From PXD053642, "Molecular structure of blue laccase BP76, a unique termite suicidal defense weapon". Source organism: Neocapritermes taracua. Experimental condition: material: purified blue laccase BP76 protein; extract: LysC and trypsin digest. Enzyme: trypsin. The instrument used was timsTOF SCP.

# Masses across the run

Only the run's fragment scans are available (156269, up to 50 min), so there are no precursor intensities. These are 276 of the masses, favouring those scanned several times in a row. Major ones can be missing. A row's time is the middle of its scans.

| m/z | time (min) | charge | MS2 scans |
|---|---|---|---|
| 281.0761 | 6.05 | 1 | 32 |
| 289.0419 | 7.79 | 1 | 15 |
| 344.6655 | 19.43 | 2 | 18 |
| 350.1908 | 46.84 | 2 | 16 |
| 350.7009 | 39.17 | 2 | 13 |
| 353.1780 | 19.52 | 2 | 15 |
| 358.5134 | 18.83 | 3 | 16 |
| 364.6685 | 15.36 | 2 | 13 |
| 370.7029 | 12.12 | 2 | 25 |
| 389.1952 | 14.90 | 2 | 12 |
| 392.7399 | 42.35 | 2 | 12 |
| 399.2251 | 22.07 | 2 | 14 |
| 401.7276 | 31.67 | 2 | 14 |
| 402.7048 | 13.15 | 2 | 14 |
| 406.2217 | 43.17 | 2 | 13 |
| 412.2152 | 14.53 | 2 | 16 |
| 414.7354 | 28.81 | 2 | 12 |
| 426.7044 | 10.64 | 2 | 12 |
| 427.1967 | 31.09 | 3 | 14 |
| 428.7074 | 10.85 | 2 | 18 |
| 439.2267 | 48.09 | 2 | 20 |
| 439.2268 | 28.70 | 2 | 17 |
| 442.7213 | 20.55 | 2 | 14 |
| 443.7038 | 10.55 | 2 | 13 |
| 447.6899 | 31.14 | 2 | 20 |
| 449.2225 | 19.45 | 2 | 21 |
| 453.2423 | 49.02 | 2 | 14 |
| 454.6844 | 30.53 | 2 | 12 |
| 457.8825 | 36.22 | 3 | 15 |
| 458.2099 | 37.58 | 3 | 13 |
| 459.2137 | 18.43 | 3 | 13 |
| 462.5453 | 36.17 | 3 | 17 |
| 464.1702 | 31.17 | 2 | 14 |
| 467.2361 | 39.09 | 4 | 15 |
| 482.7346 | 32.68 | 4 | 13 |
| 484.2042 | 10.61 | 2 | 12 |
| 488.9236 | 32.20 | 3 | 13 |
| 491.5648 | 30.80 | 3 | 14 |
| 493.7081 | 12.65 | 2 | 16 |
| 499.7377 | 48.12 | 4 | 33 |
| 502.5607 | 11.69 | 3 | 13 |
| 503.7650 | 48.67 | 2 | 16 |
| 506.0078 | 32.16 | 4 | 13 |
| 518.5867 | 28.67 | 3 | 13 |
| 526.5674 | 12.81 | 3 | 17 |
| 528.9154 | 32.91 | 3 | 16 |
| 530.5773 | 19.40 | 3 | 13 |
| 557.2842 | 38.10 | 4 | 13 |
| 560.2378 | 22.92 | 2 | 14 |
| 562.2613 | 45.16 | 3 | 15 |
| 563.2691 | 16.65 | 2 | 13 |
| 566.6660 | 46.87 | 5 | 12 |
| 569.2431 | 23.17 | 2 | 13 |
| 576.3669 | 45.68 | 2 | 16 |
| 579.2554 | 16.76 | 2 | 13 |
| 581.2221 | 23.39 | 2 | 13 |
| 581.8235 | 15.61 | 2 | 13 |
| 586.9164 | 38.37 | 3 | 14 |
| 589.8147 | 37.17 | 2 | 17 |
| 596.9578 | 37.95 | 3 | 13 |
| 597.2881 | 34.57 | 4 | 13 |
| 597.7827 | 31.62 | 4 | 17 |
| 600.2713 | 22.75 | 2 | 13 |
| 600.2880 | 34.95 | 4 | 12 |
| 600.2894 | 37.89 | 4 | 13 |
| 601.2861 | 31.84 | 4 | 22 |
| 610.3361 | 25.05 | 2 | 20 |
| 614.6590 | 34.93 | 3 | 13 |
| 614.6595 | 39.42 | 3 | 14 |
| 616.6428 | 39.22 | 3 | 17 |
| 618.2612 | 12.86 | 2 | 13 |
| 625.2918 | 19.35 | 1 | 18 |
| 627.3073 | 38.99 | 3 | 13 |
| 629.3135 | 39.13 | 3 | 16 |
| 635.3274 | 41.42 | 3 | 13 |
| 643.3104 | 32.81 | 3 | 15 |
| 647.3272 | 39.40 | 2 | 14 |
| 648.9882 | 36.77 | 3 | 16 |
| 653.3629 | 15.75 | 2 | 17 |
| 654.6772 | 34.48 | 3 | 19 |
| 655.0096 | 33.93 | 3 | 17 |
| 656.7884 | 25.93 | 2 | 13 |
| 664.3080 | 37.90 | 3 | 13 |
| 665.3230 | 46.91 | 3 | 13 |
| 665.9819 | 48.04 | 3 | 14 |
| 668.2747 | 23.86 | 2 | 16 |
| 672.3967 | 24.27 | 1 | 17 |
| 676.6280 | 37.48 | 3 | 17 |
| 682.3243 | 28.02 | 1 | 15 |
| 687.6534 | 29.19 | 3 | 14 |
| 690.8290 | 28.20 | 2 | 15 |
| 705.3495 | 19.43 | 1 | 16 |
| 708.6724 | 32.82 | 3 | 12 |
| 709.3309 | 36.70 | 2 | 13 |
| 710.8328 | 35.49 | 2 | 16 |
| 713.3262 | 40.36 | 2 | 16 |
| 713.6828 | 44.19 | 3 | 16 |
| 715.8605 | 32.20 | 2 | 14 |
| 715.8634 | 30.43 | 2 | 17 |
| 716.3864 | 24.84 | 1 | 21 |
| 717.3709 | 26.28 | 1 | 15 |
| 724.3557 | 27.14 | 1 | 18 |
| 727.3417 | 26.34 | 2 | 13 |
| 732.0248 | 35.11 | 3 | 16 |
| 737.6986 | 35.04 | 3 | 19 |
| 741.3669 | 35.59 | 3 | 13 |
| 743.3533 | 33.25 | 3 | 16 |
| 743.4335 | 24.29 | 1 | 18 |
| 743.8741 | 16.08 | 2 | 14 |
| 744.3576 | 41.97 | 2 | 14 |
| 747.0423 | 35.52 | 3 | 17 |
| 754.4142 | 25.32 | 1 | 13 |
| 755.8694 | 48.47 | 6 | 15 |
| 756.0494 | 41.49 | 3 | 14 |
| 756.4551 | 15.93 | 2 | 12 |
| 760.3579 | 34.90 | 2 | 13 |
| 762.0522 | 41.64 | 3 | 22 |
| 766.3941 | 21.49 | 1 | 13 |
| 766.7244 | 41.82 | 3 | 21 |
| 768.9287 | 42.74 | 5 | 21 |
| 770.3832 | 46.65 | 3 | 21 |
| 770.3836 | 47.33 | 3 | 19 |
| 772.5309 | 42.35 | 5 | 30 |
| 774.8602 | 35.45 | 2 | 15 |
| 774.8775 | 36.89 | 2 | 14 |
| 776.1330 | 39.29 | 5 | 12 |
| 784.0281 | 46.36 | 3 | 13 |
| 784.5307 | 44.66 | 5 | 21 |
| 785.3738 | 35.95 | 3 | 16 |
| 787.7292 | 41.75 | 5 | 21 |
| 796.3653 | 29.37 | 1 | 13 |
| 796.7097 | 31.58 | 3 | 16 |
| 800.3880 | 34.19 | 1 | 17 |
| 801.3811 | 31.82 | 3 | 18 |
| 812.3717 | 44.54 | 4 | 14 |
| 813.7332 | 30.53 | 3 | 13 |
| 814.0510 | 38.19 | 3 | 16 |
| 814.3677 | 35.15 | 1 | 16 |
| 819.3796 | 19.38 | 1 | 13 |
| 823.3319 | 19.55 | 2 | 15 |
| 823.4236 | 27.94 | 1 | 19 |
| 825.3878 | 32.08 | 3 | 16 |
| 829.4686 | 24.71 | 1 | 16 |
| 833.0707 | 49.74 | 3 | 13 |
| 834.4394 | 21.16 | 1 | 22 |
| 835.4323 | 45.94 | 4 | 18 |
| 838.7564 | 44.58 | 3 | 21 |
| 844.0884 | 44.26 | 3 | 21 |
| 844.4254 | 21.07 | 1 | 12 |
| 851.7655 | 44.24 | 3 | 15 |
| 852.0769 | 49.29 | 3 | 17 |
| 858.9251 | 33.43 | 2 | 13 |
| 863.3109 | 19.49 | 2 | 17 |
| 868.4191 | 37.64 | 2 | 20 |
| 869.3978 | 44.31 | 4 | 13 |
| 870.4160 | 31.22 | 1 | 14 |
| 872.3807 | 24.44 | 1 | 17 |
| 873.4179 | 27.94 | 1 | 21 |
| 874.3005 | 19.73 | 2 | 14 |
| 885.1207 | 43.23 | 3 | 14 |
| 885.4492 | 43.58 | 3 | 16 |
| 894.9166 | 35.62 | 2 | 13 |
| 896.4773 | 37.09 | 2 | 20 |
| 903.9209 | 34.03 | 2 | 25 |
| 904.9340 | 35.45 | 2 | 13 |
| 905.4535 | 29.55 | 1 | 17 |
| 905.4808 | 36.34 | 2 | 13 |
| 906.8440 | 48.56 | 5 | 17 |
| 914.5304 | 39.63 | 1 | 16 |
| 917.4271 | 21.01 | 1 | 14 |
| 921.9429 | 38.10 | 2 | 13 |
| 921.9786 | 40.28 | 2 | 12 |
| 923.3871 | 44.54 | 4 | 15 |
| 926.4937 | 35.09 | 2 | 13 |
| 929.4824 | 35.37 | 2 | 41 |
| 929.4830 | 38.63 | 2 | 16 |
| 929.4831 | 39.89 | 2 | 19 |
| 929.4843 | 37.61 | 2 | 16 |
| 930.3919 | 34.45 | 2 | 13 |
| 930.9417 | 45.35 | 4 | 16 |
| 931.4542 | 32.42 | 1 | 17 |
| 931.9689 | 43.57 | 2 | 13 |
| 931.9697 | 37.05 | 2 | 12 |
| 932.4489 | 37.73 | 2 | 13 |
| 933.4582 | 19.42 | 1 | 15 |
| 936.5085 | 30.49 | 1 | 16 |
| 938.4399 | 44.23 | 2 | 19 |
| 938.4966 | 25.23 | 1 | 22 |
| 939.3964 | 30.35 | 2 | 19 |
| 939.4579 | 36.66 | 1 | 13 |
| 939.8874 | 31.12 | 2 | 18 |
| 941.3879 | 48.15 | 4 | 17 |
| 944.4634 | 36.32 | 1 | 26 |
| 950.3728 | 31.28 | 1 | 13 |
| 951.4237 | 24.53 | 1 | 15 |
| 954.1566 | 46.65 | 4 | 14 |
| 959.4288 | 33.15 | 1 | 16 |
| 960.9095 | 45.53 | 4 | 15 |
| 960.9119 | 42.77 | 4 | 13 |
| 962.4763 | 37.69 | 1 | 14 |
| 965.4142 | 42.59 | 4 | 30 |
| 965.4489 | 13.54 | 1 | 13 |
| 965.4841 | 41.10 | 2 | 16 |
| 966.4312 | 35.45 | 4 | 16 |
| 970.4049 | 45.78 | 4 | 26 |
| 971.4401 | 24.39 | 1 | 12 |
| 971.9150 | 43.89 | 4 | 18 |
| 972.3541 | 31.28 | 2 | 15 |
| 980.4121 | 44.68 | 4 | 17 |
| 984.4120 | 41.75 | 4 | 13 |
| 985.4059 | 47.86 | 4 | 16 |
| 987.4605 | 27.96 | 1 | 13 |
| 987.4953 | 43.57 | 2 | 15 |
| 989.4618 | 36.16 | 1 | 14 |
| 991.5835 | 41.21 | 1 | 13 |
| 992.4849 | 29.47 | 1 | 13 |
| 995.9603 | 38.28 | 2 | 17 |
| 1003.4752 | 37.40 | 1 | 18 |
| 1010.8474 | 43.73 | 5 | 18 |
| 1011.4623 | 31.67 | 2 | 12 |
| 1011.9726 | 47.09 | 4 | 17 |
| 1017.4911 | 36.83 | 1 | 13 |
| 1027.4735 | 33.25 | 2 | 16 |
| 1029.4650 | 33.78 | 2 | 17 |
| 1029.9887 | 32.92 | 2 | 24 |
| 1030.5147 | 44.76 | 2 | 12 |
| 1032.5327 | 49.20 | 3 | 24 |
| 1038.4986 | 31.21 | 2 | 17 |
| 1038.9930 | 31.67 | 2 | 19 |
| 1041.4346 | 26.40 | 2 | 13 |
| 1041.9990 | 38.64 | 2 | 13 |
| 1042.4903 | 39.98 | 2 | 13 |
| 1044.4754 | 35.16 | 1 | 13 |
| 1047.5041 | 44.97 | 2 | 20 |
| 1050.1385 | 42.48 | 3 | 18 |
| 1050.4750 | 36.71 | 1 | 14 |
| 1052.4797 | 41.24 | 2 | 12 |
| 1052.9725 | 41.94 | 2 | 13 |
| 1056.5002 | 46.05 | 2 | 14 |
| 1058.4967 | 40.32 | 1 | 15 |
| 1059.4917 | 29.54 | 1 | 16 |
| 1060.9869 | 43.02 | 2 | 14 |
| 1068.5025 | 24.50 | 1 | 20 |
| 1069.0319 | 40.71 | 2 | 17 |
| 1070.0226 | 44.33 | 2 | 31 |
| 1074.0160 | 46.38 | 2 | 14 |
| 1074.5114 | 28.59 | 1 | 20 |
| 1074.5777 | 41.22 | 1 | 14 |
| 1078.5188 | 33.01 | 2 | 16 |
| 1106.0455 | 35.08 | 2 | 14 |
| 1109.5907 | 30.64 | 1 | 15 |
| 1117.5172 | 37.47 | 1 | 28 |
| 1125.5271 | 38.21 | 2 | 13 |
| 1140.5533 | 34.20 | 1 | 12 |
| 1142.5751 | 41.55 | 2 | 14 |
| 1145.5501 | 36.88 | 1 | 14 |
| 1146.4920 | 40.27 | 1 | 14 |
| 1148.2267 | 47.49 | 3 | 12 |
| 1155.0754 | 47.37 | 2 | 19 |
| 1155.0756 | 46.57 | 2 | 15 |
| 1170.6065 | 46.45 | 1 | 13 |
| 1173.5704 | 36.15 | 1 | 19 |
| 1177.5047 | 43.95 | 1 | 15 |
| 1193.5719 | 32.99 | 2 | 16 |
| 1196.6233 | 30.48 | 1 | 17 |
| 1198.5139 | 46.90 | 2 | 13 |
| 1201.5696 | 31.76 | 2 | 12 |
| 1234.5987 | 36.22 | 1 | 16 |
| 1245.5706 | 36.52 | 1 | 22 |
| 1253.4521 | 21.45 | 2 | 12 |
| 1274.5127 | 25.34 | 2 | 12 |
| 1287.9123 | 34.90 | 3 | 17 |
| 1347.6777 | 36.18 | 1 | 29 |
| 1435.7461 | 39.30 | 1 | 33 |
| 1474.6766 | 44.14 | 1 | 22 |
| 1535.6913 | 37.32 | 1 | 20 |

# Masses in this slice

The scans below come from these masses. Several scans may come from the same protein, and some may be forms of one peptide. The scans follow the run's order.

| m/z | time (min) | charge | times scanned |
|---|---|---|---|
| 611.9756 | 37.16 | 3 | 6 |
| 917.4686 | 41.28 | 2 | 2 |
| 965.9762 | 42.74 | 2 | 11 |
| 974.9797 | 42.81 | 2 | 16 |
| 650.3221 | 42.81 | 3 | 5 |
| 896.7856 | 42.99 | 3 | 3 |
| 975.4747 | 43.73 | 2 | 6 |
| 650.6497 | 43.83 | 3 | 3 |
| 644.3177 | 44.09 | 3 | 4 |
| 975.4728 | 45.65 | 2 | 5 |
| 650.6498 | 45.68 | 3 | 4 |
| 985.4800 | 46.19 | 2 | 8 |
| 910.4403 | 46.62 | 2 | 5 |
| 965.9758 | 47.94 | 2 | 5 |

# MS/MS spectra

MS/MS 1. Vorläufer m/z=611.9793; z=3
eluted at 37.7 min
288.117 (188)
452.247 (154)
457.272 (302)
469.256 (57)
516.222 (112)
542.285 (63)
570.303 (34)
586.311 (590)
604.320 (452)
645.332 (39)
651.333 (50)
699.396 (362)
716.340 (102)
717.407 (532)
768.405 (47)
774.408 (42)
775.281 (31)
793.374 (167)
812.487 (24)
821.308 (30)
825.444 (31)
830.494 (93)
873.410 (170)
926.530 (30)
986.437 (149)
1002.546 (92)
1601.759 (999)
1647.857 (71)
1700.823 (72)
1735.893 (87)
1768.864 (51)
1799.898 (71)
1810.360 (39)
Top candidate: GETLDSISSNLLETNLK
Estimated probability: 0.90
Peaks accounted for: y5 (604.320), y6 (717.407), y7 (830.494), y15 (1647.857), b3 (288.117), b5 (516.222), b7 (716.340), y4-H2O (457.272), y5-H2O (586.311), y6-H2O (699.396), y7-H2O (812.487), y8-H2O (926.530), y12-NH3++ (651.333), b10-H2O (986.437)

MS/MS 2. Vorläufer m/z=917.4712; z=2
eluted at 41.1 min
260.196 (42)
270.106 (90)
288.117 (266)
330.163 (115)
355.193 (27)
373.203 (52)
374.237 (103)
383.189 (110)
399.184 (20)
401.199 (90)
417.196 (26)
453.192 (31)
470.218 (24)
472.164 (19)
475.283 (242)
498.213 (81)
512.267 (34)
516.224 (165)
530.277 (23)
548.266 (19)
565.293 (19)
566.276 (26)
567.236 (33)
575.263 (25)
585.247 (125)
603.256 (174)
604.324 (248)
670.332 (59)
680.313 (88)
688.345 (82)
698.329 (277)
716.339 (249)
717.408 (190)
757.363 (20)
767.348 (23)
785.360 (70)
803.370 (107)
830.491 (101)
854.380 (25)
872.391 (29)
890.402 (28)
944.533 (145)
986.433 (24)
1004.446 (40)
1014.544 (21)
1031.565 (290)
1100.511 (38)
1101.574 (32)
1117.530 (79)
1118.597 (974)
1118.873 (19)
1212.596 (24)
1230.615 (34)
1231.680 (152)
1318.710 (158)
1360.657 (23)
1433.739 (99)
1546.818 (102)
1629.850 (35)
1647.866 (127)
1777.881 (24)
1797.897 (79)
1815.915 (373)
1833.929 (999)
Same neutral mass as scan 1, in a different charge state, but 3 min later. The peaks in common include scan 1's b3, b5, b7, y5, y6, y7 and y15.
Top candidate: GETLDSISSNLLETNLK
Estimated probability: 0.99
Peaks accounted for: y2 (260.196), y3 (374.237), y4 (475.283), y5 (604.324), y6 (717.408), y7 (830.491), y8 (944.533), y9 (1031.565), y10 (1118.597), y11 (1231.680), y12 (1318.710), y13 (1433.739), y14 (1546.818), y15 (1647.866), b3 (288.117), b4 (401.199), b5 (516.224), b6 (603.256), b7 (716.339), b8 (803.370), b9 (890.402), b10 (1004.446), b11 (1117.530), b12 (1230.615), y9-NH3 (1014.544), y10-NH3 (1101.574), y15-H2O (1629.850), b3-H2O (270.106), b4-H2O (383.189), b5-H2O (498.213), b6-H2O (585.247), b7-H2O (698.329), b8-H2O (785.360), b9-H2O (872.391), b10-H2O (986.433), b11-NH3 (1100.511), b12-H2O (1212.596), a4 (373.203), a6 (575.263), a7 (688.345), precursor (1833.929), internal TLD (330.163), internal TLDS (417.196)

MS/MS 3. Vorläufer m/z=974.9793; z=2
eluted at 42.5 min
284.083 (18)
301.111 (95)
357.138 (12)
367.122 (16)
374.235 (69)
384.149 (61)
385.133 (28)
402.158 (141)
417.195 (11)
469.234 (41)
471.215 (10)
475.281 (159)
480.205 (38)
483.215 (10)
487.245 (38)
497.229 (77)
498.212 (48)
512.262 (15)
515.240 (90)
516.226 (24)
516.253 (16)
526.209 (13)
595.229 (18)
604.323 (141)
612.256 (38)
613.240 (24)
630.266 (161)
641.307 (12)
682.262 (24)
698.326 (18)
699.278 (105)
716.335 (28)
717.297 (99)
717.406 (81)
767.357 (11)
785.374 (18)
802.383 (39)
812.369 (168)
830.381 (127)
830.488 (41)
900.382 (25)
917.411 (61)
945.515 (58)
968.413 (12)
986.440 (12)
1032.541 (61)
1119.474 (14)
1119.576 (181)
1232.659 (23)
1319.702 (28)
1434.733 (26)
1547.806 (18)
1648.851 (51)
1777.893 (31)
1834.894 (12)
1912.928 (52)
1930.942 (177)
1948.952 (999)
Compared with scan 2, this peptide measures about 115.02 Da heavier. Shared peaks include that scan's y3, y4, y5, y6 and y7. Shifted by that mass: scan 2's b10 to 1119.474 (b11 here).
Top candidate: NGETLDSISSN(+0.98)LLETNLK
Estimated probability: 0.99
Peaks accounted for: y3 (374.235), y4 (475.281), y5 (604.323), y6 (717.406), y7 (830.488), y8 (945.515), y9 (1032.541), y10 (1119.576), y11 (1232.659), y14 (1547.806), y15 (1648.851), y16 (1777.893), y17 (1834.894), b3 (301.111), b4 (402.158), b5 (515.240), b6 (630.266), b7 (717.297), b8 (830.381), b9 (917.411), b11 (1119.474), b3-NH3 (284.083), b4-H2O (384.149), b4-NH3 (385.133), b5-H2O (497.229), b5-NH3 (498.212), b6-H2O (612.256), b6-NH3 (613.240), b8-H2O (812.369), b9-NH3 (900.382), b10-H2O (986.440), a5 (487.245), a8 (802.383), precursor (1948.952), internal TLDS (417.195)

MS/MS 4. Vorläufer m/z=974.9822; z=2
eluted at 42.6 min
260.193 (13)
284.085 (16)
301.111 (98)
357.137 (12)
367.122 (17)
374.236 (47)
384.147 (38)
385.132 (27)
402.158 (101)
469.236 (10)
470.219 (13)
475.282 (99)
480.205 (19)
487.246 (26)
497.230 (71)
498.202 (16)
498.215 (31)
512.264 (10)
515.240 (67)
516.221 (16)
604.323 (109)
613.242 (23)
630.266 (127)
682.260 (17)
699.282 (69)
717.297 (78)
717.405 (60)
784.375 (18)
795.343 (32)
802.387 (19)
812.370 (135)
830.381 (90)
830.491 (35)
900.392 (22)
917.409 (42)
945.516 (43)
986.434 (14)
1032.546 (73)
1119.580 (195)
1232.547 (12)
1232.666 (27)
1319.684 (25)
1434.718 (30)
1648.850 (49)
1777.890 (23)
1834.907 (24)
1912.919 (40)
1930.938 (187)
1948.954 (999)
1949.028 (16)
Same precursor as scan 3 and at about the same time. The peaks in common include scan 3's y7, y8, y9, y10, y11, y15, y16 and y17.
Top candidate: NGETLDSISSN(+0.98)LLETNLK
Estimated probability: 0.99
Peaks accounted for: y2 (260.193), y3 (374.236), y4 (475.282), y5 (604.323), y6 (717.405), y7 (830.491), y8 (945.516), y9 (1032.546), y10 (1119.580), y11 (1232.666), y12 (1319.684), y13 (1434.718), y15 (1648.850), y16 (1777.890), y17 (1834.907), b3 (301.111), b4 (402.158), b5 (515.240), b6 (630.266), b7 (717.297), b8 (830.381), b9 (917.409), b12 (1232.547), b3-NH3 (284.085), b4-H2O (384.147), b4-NH3 (385.132), b5-H2O (497.230), b5-NH3 (498.215), b6-NH3 (613.242), b7-H2O (699.282), b8-H2O (812.370), b9-NH3 (900.392), b10-H2O (986.434), a5 (487.246), a8 (802.387), precursor (1948.954)

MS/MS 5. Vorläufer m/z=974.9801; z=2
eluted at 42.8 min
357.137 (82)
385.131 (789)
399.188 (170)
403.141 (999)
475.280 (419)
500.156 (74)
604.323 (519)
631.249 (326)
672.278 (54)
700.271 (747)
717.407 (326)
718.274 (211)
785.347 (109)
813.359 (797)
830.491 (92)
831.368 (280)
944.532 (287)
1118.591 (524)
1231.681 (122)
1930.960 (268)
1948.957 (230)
Same precursor as scan 3 and at about the same time. A modification may sit on another residue here, which would move the fragments between the two sites. Shared peaks include scan 3's y4, y5, y6 and y7.
Top candidate: N(+0.98)GETLDSISSNLLETNLK
Estimated probability: 0.98
Peaks accounted for: y4 (475.280), y5 (604.323), y6 (717.407), y7 (830.491), y8 (944.532), y10 (1118.591), y11 (1231.681), b4 (403.141), b6 (631.249), b7 (718.274), b8 (831.368), b4-H2O (385.131), b7-H2O (700.271), b8-H2O (813.359), precursor (1948.957)

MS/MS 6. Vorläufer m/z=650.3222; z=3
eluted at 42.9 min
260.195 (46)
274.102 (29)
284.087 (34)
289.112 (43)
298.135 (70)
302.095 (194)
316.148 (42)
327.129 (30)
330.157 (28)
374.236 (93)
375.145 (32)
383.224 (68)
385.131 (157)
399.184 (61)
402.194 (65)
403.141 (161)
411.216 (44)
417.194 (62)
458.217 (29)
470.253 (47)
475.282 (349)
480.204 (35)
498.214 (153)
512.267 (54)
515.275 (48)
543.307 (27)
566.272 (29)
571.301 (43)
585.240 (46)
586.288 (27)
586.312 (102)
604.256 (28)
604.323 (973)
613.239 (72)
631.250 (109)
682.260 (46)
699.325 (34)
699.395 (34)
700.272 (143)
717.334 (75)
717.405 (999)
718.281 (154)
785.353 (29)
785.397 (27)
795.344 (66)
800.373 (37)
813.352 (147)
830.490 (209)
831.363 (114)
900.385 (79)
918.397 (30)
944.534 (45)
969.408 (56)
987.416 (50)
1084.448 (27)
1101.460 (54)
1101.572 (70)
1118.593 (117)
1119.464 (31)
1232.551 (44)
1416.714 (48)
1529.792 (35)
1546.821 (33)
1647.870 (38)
The same neutral mass as scan 3, at another charge and at about the same time. A modification may sit on another residue here, which would move the fragments between the two sites. Recurring here: scan 3's b11, y3, y4, y5, y6 and y7.
Top candidate: N(+0.98)GETLDSISSNLLETNLK
Estimated probability: 0.99
Peaks accounted for: y2 (260.195), y3 (374.236), y4 (475.282), y5 (604.323), y6 (717.405), y7 (830.490), y8 (944.534), y10 (1118.593), y14 (1546.821), y15 (1647.870), b3 (302.095), b4 (403.141), b6 (631.250), b7 (718.281), b8 (831.363), b9 (918.397), b11 (1119.464), b12 (1232.551), y5-H2O (586.312), y6-H2O (699.395), y10-NH3 (1101.572), y13-NH3 (1416.714), y14-NH3 (1529.792), b3-H2O (284.087), b4-H2O (385.131), b5-H2O (498.214), b6-H2O (613.239), b7-H2O (700.272), b8-H2O (813.352), b9-H2O (900.385), b10-H2O (987.416), b11-H2O (1101.460), a3 (274.102), a4 (375.145), internal SSN (289.112), internal LDS-H2O (298.135), internal LDS (316.148), internal ISSN (402.194), internal TLDS (417.194), internal LETN (458.217), internal NLLE (470.253)

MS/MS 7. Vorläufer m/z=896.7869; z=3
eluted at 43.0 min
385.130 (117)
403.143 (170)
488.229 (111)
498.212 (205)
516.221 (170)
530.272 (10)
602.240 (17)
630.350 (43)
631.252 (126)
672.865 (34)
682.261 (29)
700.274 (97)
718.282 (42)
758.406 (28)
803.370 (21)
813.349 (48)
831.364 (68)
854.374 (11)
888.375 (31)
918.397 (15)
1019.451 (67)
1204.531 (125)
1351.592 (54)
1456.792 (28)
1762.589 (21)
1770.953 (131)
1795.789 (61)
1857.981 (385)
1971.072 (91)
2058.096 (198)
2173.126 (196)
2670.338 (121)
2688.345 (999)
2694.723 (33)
Relative to scan 5, this peptide measures about 739.39 Da heavier. Recurring here: scan 5's b4, b6, b7 and b8. Moved by the same mass: scan 5's y6 to 1456.792 (y13 here), y10 to 1857.981 (y17 here), y11 to 1971.072 (y18 here).
Top candidate: N(+0.98)GETLDSISSNLLETNLKQSSLPAR
Estimated probability: 0.90
Peaks accounted for: y6 (630.350), y7 (758.406), y13 (1456.792), y16 (1770.953), y17 (1857.981), y18 (1971.072), y19 (2058.096), y20 (2173.126), b4 (403.143), b5 (516.221), b6 (631.252), b7 (718.282), b8 (831.364), b9 (918.397), b4-H2O (385.130), b5-H2O (498.212), b7-H2O (700.274), b8-H2O (813.349), a5 (488.229), a8 (803.370), precursor (2688.345)

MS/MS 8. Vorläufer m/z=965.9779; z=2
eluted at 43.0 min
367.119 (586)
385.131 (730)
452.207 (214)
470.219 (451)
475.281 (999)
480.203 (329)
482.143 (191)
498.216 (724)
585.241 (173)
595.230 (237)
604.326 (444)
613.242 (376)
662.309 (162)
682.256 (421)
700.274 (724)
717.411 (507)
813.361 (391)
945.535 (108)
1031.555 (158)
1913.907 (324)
Against scan 3, the neutral mass is about 18.00 Da lighter. Recurring here: that scan's y4, y5 and y6.
Top candidate: N(-17.03)GETLDSISSNLLETNLK
Estimated probability: 0.70
Peaks accounted for: y4 (475.281), y5 (604.326), y6 (717.411), y9 (1031.555), b4 (385.131), b5 (498.216), b6 (613.242), b7 (700.274), b8 (813.361), b4-H2O (367.119), b5-H2O (480.203), b6-H2O (595.230), b7-H2O (682.256), a5 (470.219)

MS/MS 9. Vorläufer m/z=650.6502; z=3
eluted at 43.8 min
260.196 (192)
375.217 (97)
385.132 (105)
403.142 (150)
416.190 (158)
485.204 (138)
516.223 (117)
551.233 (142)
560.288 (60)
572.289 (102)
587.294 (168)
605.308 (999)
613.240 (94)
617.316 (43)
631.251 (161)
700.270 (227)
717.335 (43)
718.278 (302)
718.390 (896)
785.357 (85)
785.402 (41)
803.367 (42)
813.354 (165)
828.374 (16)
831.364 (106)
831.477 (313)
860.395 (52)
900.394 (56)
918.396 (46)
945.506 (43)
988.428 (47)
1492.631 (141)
Compared with scan 4, this peptide measures about 0.98 Da heavier. Shared peaks include scan 4's y2 and y8. Moved by the same mass: that scan's b4 to 403.142, b5 to 516.223, b6 to 631.251, b7 to 718.278, b8 to 831.364.
Top candidate: N(+0.98)GETLDSISSNLLETN(+0.98)LK
Estimated probability: 0.99
Peaks accounted for: y2 (260.196), y3 (375.217), y5 (605.308), y6 (718.390), y7 (831.477), y8 (945.506), y10++ (560.288), b4 (403.142), b5 (516.223), b6 (631.251), b7 (718.278), b8 (831.364), b9 (918.396), y5-H2O (587.294), b4-H2O (385.132), b6-H2O (613.240), b7-H2O (700.270), b8-H2O (813.354), b9-H2O (900.394), a8 (803.367)

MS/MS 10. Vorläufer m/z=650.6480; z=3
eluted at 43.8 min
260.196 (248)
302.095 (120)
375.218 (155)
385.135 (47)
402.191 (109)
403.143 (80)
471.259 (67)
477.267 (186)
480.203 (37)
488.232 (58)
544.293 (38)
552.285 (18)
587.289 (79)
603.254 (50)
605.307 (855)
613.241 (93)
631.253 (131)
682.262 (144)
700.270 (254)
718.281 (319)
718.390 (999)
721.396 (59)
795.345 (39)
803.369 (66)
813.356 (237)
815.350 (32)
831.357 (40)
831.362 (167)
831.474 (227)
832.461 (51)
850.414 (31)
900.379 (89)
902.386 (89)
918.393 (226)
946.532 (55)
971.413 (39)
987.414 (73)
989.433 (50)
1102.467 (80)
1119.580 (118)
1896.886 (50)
The same precursor as scan 9 and at about the same time. The peaks in common include that scan's b7, b8, b9, y2, y3, y5, y6 and y7.
Top candidate: N(+0.98)GETLDSISSNLLETN(+0.98)LK
Estimated probability: 0.99
Peaks accounted for: y2 (260.196), y3 (375.218), y5 (605.307), y6 (718.390), y7 (831.474), y10 (1119.580), b3 (302.095), b4 (403.143), b6 (631.253), b7 (718.281), b8 (831.362), b9 (918.393), y5-H2O (587.289), b4-H2O (385.135), b6-H2O (613.241), b7-H2O (700.270), b8-H2O (813.356), b9-H2O (900.379), b10-H2O (987.414), a6 (603.254), a8 (803.369), internal ISSN (402.191)

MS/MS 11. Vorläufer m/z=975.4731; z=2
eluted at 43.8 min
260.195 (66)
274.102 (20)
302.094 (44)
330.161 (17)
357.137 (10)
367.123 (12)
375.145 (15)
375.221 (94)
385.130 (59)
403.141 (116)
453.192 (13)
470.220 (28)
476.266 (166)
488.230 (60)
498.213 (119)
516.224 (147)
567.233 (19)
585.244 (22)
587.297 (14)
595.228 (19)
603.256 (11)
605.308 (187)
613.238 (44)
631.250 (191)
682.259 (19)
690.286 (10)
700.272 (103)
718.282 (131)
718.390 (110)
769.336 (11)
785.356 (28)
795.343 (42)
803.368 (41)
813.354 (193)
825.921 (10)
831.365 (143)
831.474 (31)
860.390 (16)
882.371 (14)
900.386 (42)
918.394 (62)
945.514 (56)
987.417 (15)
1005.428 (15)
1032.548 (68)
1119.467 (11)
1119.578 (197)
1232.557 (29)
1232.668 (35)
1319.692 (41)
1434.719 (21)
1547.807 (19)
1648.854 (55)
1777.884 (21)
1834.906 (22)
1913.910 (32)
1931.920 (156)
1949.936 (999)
Same neutral mass as scan 9, at another charge and at about the same time. The peaks in common include that scan's b8, b9, y2, y3, y5, y6, y7 and y8.
Top candidate: N(+0.98)GETLDSISSNLLETN(+0.98)LK
Estimated probability: 0.99
Peaks accounted for: y2 (260.195), y3 (375.221), y4 (476.266), y5 (605.308), y6 (718.390), y7 (831.474), y8 (945.514), y9 (1032.548), y10 (1119.578), y11 (1232.668), y12 (1319.692), y13 (1434.719), y14 (1547.807), y15 (1648.854), y16 (1777.884), y17 (1834.906), b3 (302.094), b4 (403.141), b5 (516.224), b6 (631.250), b7 (718.282), b8 (831.365), b9 (918.394), b10 (1005.428), b11 (1119.467), b12 (1232.557), y5-H2O (587.297), b4-H2O (385.130), b5-H2O (498.213), b6-H2O (613.238), b7-H2O (700.272), b8-H2O (813.354), b9-H2O (900.386), b10-H2O (987.417), a3 (274.102), a4 (375.145), a5 (488.230), a6 (603.256), a7 (690.286), a8 (803.368), precursor (1949.936), internal TLD (330.161)

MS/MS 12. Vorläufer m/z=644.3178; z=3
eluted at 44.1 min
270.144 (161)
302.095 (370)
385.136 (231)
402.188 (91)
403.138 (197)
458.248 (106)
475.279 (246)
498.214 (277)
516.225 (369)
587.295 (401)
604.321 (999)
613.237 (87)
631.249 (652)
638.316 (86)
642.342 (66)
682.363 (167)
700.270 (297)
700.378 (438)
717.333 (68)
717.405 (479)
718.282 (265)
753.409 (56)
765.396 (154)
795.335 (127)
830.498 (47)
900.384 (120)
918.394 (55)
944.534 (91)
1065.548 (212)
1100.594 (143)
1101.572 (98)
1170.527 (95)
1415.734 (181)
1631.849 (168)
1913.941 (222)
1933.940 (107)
Against scan 3, this peptide measures about 18.01 Da lighter. The peaks in common include that scan's y4, y5, y6 and y7.
Top candidate: N(-17.03)GETLDSISSNLLETNLK
Estimated probability: 0.65
Peaks accounted for: y4 (475.279), y5 (604.321), y6 (717.405), y7 (830.498), y8 (944.534), b4 (385.136), b5 (498.214), b6 (613.237), b7 (700.270), b9 (900.384), y4-NH3 (458.248), y5-NH3 (587.295), y6-NH3 (700.378), y10-H2O (1100.594), y10-NH3 (1101.572), y13-H2O (1415.734), y14-NH3++ (765.396), b8-H2O (795.335), precursor-H2O+++ (638.316)

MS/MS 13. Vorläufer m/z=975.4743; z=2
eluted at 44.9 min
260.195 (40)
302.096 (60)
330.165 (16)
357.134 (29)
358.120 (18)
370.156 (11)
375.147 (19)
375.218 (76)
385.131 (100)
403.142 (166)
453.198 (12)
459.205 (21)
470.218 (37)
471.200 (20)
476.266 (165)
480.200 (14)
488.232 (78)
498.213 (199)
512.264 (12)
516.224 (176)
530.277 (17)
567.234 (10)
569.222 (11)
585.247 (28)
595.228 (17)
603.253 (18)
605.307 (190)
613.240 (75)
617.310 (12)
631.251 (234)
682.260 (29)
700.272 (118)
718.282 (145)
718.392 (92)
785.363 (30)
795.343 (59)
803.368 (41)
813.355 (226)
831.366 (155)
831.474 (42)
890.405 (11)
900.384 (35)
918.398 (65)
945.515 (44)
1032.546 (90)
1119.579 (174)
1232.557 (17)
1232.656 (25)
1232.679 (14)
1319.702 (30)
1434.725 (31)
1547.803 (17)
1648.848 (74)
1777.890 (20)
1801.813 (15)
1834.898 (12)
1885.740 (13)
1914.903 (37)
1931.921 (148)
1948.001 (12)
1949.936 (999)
The same precursor as scan 11. Shared peaks include scan 11's y10, y11, y12, y13, y14, y15, y16 and y17.
Top candidate: N(+0.98)GETLDSISSNLLETN(+0.98)LK
Estimated probability: 0.99
Peaks accounted for: y2 (260.195), y3 (375.218), y4 (476.266), y5 (605.307), y6 (718.392), y7 (831.474), y8 (945.515), y9 (1032.546), y10 (1119.579), y11 (1232.656), y12 (1319.702), y13 (1434.725), y14 (1547.803), y15 (1648.848), y16 (1777.890), y17 (1834.898), b3 (302.096), b4 (403.142), b5 (516.224), b6 (631.251), b7 (718.282), b8 (831.366), b9 (918.398), b12 (1232.557), b4-H2O (385.131), b5-H2O (498.213), b6-H2O (613.240), b7-H2O (700.272), b8-H2O (813.355), b9-H2O (900.384), a4 (375.147), a5 (488.232), a6 (603.253), a8 (803.368), a9 (890.405), precursor (1949.936), internal TLD (330.165), internal ETLD (459.205)

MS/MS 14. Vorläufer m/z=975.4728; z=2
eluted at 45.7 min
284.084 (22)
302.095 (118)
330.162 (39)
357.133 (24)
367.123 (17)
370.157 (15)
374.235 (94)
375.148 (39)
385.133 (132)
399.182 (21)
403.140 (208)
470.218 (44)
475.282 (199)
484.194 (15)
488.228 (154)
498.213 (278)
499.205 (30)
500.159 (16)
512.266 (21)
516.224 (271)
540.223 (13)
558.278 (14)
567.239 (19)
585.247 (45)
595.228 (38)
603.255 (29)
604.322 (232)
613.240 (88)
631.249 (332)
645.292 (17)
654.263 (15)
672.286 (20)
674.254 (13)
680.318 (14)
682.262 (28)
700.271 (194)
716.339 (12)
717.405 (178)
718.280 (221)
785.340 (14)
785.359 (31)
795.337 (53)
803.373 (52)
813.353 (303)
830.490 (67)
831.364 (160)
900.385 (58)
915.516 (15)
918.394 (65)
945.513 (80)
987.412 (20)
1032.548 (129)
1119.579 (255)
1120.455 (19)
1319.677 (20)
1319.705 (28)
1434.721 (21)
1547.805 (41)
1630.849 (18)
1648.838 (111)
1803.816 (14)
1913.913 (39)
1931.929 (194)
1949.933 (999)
Same precursor as scan 11, but 2 min later. A modification may sit on another residue here, which would move the fragments between the two sites. The peaks in common include scan 11's b9, y8, y9, y10, y12, y13, y14 and y15.
Top candidate: N(+0.98)GETLDSISSN(+0.98)LLETNLK
Estimated probability: 0.99
Peaks accounted for: y3 (374.235), y4 (475.282), y5 (604.322), y6 (717.405), y7 (830.490), y8 (945.513), y9 (1032.548), y10 (1119.579), y12 (1319.677), y13 (1434.721), y14 (1547.805), y15 (1648.838), b3 (302.095), b4 (403.140), b5 (516.224), b6 (631.249), b7 (718.280), b8 (831.364), b9 (918.394), b11 (1120.455), b17 (1803.816), y15-H2O (1630.849), b3-H2O (284.084), b4-H2O (385.133), b5-H2O (498.213), b6-H2O (613.240), b7-H2O (700.271), b8-H2O (813.353), b9-H2O (900.385), b10-H2O (987.412), a4 (375.148), a5 (488.228), a6 (603.255), a8 (803.373), precursor (1949.933), internal TLD (330.162)

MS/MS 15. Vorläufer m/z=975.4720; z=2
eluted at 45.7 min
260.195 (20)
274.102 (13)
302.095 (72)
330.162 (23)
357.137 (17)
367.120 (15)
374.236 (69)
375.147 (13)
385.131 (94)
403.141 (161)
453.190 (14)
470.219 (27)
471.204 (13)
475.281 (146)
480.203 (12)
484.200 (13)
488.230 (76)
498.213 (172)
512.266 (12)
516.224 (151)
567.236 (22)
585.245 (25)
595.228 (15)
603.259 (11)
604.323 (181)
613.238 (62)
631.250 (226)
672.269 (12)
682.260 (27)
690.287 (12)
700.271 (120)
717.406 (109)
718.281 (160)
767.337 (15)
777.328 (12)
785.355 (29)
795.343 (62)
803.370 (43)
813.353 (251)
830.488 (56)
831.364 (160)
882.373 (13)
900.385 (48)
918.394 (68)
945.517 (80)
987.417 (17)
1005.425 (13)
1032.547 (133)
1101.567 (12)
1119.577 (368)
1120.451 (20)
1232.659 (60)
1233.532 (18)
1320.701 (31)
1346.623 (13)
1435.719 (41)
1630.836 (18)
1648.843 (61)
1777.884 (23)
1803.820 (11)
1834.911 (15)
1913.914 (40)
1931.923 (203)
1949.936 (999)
The same neutral mass as scan 9, at another charge, but 2 min later. A modification may sit on another residue here, which would move the fragments between the two sites. Shared peaks include scan 9's b4, b5, b6, b7, b8, b9, y2 and y8.
Top candidate: N(+0.98)GETLDSISSN(+0.98)LLETNLK
Estimated probability: 0.99
Peaks accounted for: y2 (260.195), y3 (374.236), y4 (475.281), y5 (604.323), y6 (717.406), y7 (830.488), y8 (945.517), y9 (1032.547), y10 (1119.577), y11 (1232.659), y15 (1648.843), y16 (1777.884), y17 (1834.911), b3 (302.095), b4 (403.141), b5 (516.224), b6 (631.250), b7 (718.281), b8 (831.364), b9 (918.394), b10 (1005.425), b11 (1120.451), b12 (1233.532), b13 (1346.623), b17 (1803.820), y10-H2O (1101.567), y15-H2O (1630.836), b4-H2O (385.131), b5-H2O (498.213), b6-H2O (613.238), b7-H2O (700.271), b8-H2O (813.353), b9-H2O (900.385), b10-H2O (987.417), a3 (274.102), a4 (375.147), a5 (488.230), a6 (603.259), a7 (690.287), a8 (803.370), precursor (1949.936), internal TLD (330.162)

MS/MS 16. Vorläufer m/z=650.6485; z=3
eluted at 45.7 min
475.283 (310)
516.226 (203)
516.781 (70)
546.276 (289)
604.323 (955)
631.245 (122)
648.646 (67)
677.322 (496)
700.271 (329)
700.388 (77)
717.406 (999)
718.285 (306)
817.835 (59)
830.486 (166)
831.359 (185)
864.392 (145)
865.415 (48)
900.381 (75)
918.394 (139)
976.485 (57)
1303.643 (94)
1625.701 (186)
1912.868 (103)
The same precursor as scan 10, but 2 min later. A modification may sit on another residue here, which would move the fragments between the two sites. Recurring here: that scan's b6, b7, b8 and b9.
Top candidate: N(+0.98)GETLDSISSN(+0.98)LLETNLK
Estimated probability: 0.95
Peaks accounted for: y4 (475.283), y5 (604.323), y6 (717.406), y7 (830.486), y9++ (516.781), b5 (516.226), b6 (631.245), b7 (718.285), b8 (831.359), b9 (918.394), y6-NH3 (700.388), b7-H2O (700.271), b9-H2O (900.381)

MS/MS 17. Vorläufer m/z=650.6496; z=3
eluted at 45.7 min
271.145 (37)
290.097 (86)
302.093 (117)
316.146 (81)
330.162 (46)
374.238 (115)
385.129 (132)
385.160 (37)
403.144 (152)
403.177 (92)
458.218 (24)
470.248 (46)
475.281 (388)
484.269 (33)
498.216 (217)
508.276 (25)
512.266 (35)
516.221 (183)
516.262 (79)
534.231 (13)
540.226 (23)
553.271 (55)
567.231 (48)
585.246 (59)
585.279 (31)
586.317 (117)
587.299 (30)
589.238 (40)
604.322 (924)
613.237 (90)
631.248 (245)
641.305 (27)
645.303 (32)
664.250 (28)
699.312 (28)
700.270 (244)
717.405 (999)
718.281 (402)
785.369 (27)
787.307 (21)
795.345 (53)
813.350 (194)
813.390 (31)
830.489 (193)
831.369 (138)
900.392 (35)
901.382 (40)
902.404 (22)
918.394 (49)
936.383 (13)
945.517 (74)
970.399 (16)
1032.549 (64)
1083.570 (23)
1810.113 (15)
The same precursor as scan 9, but 2 min later. A modification may sit on another residue here, which would move the fragments between the two sites. The peaks in common include scan 9's b4, b5, b6, b7, b8, b9 and y8.
Top candidate: N(+0.98)GETLDSISSN(+0.98)LLETNLK
Estimated probability: 0.99
Peaks accounted for: y3 (374.238), y4 (475.281), y5 (604.322), y6 (717.405), y7 (830.489), y8 (945.517), y9 (1032.549), b3 (302.093), b4 (403.144), b5 (516.221), b6 (631.248), b7 (718.281), b8 (831.369), b9 (918.394), y5-H2O (586.317), y5-NH3 (587.299), b4-H2O (385.129), b5-H2O (498.216), b6-H2O (613.237), b7-H2O (700.270), b8-H2O (813.350), b9-H2O (900.392), b9-NH3 (901.382), internal SSN(+0.98) (290.097), internal LDS (316.146), internal TLD (330.162), internal DSIS (403.177), internal LETN (458.218)

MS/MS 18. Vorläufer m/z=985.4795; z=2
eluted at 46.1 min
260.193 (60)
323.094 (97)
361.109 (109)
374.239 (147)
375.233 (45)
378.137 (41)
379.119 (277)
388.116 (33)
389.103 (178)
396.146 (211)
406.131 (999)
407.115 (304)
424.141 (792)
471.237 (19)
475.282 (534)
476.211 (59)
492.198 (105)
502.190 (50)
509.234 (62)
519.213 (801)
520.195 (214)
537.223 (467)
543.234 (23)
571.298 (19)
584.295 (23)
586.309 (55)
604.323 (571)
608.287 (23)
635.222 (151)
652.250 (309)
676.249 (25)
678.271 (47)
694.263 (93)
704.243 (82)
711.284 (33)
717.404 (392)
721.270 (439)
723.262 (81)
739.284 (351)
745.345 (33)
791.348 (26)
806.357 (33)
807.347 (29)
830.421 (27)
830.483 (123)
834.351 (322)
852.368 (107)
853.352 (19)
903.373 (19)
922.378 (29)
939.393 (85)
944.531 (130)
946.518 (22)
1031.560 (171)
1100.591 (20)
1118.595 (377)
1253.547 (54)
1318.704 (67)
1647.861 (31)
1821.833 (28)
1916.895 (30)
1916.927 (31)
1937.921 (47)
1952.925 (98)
Against scan 14, the neutral mass is about 20.01 Da heavier. Recurring here: scan 14's y3, y4, y5, y6 and y7.
Top candidate: NGETLDSISSNLLETNLK, carrying a sodium ion in place of a proton (+21.982 Da) at an undetermined site
Estimated probability: 0.90
Peaks accounted for: y2 (260.193), y3 (374.239), y4 (475.282), y5 (604.323), y6 (717.404), y7 (830.483), y8 (944.531), y9 (1031.560), y10 (1118.595), y12 (1318.704), y15 (1647.861), b3 (323.094), b4 (424.141), b5 (537.223), b6 (652.250), b7 (739.284), b8 (852.368), b9 (939.393), b12 (1253.547), y5-H2O (586.309), y10-H2O (1100.591), b4-H2O (406.131), b4-NH3 (407.115), b5-H2O (519.213), b5-NH3 (520.195), b6-NH3 (635.222), b7-H2O (721.270), b8-H2O (834.351), b9-NH3 (922.378), a4 (396.146), a7 (711.284)

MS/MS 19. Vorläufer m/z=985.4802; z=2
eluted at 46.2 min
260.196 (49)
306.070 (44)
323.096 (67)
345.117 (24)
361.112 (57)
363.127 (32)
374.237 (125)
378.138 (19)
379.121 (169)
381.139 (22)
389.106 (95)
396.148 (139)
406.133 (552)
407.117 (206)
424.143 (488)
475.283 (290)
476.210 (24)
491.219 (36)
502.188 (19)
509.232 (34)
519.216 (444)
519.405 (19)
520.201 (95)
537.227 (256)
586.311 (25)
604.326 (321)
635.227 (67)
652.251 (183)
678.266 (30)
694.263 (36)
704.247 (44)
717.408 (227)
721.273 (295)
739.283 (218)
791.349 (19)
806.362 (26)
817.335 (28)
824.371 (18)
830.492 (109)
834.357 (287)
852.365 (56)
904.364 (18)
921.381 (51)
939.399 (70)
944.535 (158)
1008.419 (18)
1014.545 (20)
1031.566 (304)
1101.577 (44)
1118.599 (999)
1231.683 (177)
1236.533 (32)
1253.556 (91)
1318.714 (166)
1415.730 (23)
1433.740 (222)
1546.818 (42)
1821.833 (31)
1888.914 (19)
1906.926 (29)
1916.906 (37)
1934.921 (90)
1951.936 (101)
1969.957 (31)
The same precursor as scan 18 and at about the same time. The peaks in common include that scan's y4, y5, y6, y7, y8, y9, y10 and y12.
Top candidate: NGETLDSISSNLLETNLK with a sodium ion in place of a proton (+21.982 Da) (unlocalised)
Estimated probability: 0.90
Peaks accounted for: y2 (260.196), y3 (374.237), y4 (475.283), y5 (604.326), y6 (717.408), y7 (830.492), y8 (944.535), y9 (1031.566), y10 (1118.599), y11 (1231.683), y12 (1318.714), y13 (1433.740), y14 (1546.818), b3 (323.096), b4 (424.143), b5 (537.227), b6 (652.251), b7 (739.283), b8 (852.365), b9 (939.399), b12 (1253.556), y5-H2O (586.311), y9-NH3 (1014.545), y10-NH3 (1101.577), y13-H2O (1415.730), b3-NH3 (306.070), b4-H2O (406.133), b4-NH3 (407.117), b5-H2O (519.216), b5-NH3 (520.201), b6-NH3 (635.227), b7-H2O (721.273), b8-H2O (834.357), b9-H2O (921.381), b10-H2O (1008.419), b12-NH3 (1236.533), a4 (396.148), a5 (509.232), a8 (824.371), precursor (1969.957)

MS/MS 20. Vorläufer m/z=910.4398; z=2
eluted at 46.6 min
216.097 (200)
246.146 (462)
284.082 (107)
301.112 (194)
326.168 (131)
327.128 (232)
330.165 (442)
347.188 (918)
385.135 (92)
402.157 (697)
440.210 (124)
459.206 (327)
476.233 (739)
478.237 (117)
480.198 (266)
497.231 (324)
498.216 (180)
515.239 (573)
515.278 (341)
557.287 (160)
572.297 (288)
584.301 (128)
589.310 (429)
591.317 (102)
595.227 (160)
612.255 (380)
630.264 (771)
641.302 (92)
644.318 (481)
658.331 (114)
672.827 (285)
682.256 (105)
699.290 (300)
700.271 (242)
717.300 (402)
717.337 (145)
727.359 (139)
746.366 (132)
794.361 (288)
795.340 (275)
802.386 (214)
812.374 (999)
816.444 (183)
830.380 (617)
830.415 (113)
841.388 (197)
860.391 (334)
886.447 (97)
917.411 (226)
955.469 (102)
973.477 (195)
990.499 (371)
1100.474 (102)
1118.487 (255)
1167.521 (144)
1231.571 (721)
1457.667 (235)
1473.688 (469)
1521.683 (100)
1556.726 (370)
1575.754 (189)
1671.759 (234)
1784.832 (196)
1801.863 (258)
Compared with scan 3, the neutral mass is about 129.08 Da lighter. Recurring here: that scan's b3, b4, b5, b6, b7, b8 and b9. Shifted by that mass: that scan's y8 to 816.444 (y7 here), y10 to 990.499 (y9 here).
Top candidate: NGETLDSISSNLLETNL
Estimated probability: 0.99
Peaks accounted for: y2 (246.146), y3 (347.188), y4 (476.233), y5 (589.310), y7 (816.444), y9 (990.499), b3 (301.112), b4 (402.157), b5 (515.239), b6 (630.264), b7 (717.300), b8 (830.380), b9 (917.411), b11 (1118.487), b12 (1231.571), b14 (1473.688), y3-NH3 (330.165), y4-NH3 (459.206), y5-NH3 (572.297), y8-NH3 (886.447), y9-NH3 (973.477), b3-NH3 (284.082), b4-NH3 (385.135), b5-H2O (497.231), b5-NH3 (498.216), b6-H2O (612.255), b7-H2O (699.290), b7-NH3 (700.271), b8-H2O (812.374), b11-H2O (1100.474), b15-H2O (1556.726), b16-NH3 (1671.759), a8 (802.386), internal TN (216.097)

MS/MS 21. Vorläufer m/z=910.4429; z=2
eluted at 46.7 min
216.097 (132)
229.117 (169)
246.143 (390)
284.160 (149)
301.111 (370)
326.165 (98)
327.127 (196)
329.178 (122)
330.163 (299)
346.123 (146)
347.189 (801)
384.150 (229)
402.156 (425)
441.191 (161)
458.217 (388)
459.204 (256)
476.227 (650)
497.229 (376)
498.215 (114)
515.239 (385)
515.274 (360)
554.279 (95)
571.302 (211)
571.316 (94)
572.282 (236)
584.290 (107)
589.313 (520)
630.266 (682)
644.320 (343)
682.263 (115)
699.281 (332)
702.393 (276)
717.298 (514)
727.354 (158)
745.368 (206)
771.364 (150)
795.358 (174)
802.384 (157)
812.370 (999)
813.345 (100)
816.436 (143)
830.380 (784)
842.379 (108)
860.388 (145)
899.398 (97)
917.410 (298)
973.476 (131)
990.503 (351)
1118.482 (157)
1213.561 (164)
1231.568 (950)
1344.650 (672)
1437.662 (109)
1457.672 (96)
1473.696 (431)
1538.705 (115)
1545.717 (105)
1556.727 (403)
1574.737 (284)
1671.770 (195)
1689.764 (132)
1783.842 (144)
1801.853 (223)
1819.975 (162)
Same precursor as scan 20 and at about the same time. Shared peaks include that scan's b12, b14, y2, y3, y4, y5, y7 and y9.
Top candidate: NGETLDSISSNLLETNL
Estimated probability: 0.98
Peaks accounted for: y2 (246.143), y3 (347.189), y4 (476.227), y5 (589.313), y6 (702.393), y7 (816.436), y9 (990.503), b3 (301.111), b4 (402.156), b5 (515.239), b6 (630.266), b7 (717.298), b8 (830.380), b9 (917.410), b11 (1118.482), b12 (1231.568), b13 (1344.650), b14 (1473.696), b15 (1574.737), y2-NH3 (229.117), y3-H2O (329.178), y3-NH3 (330.163), y4-H2O (458.217), y4-NH3 (459.204), y5-H2O (571.302), y5-NH3 (572.282), y9-NH3 (973.476), b4-H2O (384.150), b5-H2O (497.229), b5-NH3 (498.215), b7-H2O (699.281), b8-H2O (812.370), b8-NH3 (813.345), b9-H2O (899.398), b12-H2O (1213.561), b15-H2O (1556.727), a8 (802.384), internal TN (216.097)

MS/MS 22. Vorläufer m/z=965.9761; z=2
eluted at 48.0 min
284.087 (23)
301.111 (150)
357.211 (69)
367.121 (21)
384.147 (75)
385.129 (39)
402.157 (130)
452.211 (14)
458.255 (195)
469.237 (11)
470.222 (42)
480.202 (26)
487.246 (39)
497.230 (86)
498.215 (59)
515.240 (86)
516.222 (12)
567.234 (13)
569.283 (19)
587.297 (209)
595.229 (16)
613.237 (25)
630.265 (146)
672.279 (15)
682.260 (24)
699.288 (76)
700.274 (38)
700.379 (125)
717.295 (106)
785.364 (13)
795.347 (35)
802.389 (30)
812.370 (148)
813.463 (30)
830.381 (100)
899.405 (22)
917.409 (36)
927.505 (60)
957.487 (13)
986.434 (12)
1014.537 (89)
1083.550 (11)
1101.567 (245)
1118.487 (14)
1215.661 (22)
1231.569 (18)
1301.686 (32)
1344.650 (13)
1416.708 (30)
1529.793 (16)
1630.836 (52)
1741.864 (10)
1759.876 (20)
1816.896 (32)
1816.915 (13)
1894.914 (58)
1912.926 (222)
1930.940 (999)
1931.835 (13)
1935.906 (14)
Compared with scan 3, this peptide measures about 18.01 Da lighter. Recurring here: that scan's b3, b4, b5, b6, b7, b8 and b9. Moved by the same mass: that scan's y8 to 927.505, y9 to 1014.537, y10 to 1101.567, y14 to 1529.793, y15 to 1630.836.
Top candidate: NGETLDSISSNLLETN(-17.03)LK
Estimated probability: 0.75
Peaks accounted for: y3 (357.211), y4 (458.255), y5 (587.297), y6 (700.379), y7 (813.463), y8 (927.505), y9 (1014.537), y10 (1101.567), y12 (1301.686), y13 (1416.708), y14 (1529.793), y15 (1630.836), y16 (1759.876), y17 (1816.896), b3 (301.111), b4 (402.157), b5 (515.240), b6 (630.265), b7 (717.295), b8 (830.381), b9 (917.409), b11 (1118.487), b12 (1231.569), b13 (1344.650), y5-H2O (569.283), y10-H2O (1083.550), y16-H2O (1741.864), b3-NH3 (284.087), b4-H2O (384.147), b4-NH3 (385.129), b5-H2O (497.230), b5-NH3 (498.215), b6-NH3 (613.237), b7-H2O (699.288), b7-NH3 (700.274), b8-H2O (812.370), b9-H2O (899.405), b10-H2O (986.434), a5 (487.246), a8 (802.389), precursor (1930.940)

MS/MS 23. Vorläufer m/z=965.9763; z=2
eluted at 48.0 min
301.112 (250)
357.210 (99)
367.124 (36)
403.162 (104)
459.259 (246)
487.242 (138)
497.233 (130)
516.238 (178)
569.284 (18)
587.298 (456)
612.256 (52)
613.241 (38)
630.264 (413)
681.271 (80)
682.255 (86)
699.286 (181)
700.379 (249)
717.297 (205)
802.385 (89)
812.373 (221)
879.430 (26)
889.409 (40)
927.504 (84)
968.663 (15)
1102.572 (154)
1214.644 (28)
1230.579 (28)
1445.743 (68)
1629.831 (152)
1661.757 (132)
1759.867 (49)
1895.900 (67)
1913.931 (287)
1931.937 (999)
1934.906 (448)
Top candidate: NGETLDSISSNLLETN(-17.03)LK
Estimated probability: 0.40
Peaks accounted for: y3 (357.210), y5 (587.298), y6 (700.379), y8 (927.504), y11 (1214.644), y16 (1759.867), b3 (301.112), b6 (630.264), b7 (717.297), y5-H2O (569.284), b5-H2O (497.233), b6-H2O (612.256), b6-NH3 (613.241), b7-H2O (699.286), b8-H2O (812.373)

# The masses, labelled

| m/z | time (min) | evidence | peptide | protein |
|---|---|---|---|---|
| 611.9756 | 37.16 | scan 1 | GETLDSISSNLLETNLK | Laccase BP76 (A0A0S3AND7) |
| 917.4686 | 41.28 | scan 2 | GETLDSISSNLLETNLK | Laccase BP76 (A0A0S3AND7) |
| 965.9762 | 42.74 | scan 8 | N(-17.03)GETLDSISSNLLETNLK (uncertain) | Laccase BP76 (A0A0S3AND7), if the peptide is right |
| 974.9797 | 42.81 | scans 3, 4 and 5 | NGETLDSISSN(+0.98)LLETNLK | Laccase BP76 (A0A0S3AND7) |
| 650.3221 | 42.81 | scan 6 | N(+0.98)GETLDSISSNLLETNLK | Laccase BP76 (A0A0S3AND7) |
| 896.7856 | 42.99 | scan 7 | N(+0.98)GETLDSISSNLLETNLKQSSLPAR | Laccase BP76 (A0A0S3AND7) |
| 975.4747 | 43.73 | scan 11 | N(+0.98)GETLDSISSNLLETN(+0.98)LK | Laccase BP76 (A0A0S3AND7) |
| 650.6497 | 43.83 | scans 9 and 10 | N(+0.98)GETLDSISSNLLETN(+0.98)LK | Laccase BP76 (A0A0S3AND7) |
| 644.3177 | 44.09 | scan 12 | N(-17.03)GETLDSISSNLLETNLK (uncertain) | Laccase BP76 (A0A0S3AND7), if the peptide is right |
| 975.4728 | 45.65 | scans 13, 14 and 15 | N(+0.98)GETLDSISSN(+0.98)LLETNLK | Laccase BP76 (A0A0S3AND7) |
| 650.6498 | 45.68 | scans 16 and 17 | N(+0.98)GETLDSISSN(+0.98)LLETNLK | Laccase BP76 (A0A0S3AND7) |
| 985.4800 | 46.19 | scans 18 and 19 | NGETLDSISSNLLETNLK plus a sodium ion in place of a proton (+21.982 Da), site not determined | Laccase BP76 (A0A0S3AND7) |
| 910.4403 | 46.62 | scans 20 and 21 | NGETLDSISSNLLETNL | Laccase BP76 (A0A0S3AND7) |
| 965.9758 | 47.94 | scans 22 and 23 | NGETLDSISSNLLETN(-17.03)LK (uncertain) | Laccase BP76 (A0A0S3AND7), if the peptide is right |

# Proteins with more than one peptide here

- Scans 1, 2, 3, 4, 5, 6, 7, 9, 10, 11, 13, 14, 15, 16, 17, 18, 19, 20 and 21: 4 peptides of Laccase BP76 (A0A0S3AND7, Neocapritermes taracua). These scans cover residues 562-586 of its 657 residues. Scans 8, 12, 22 and 23 may belong here too.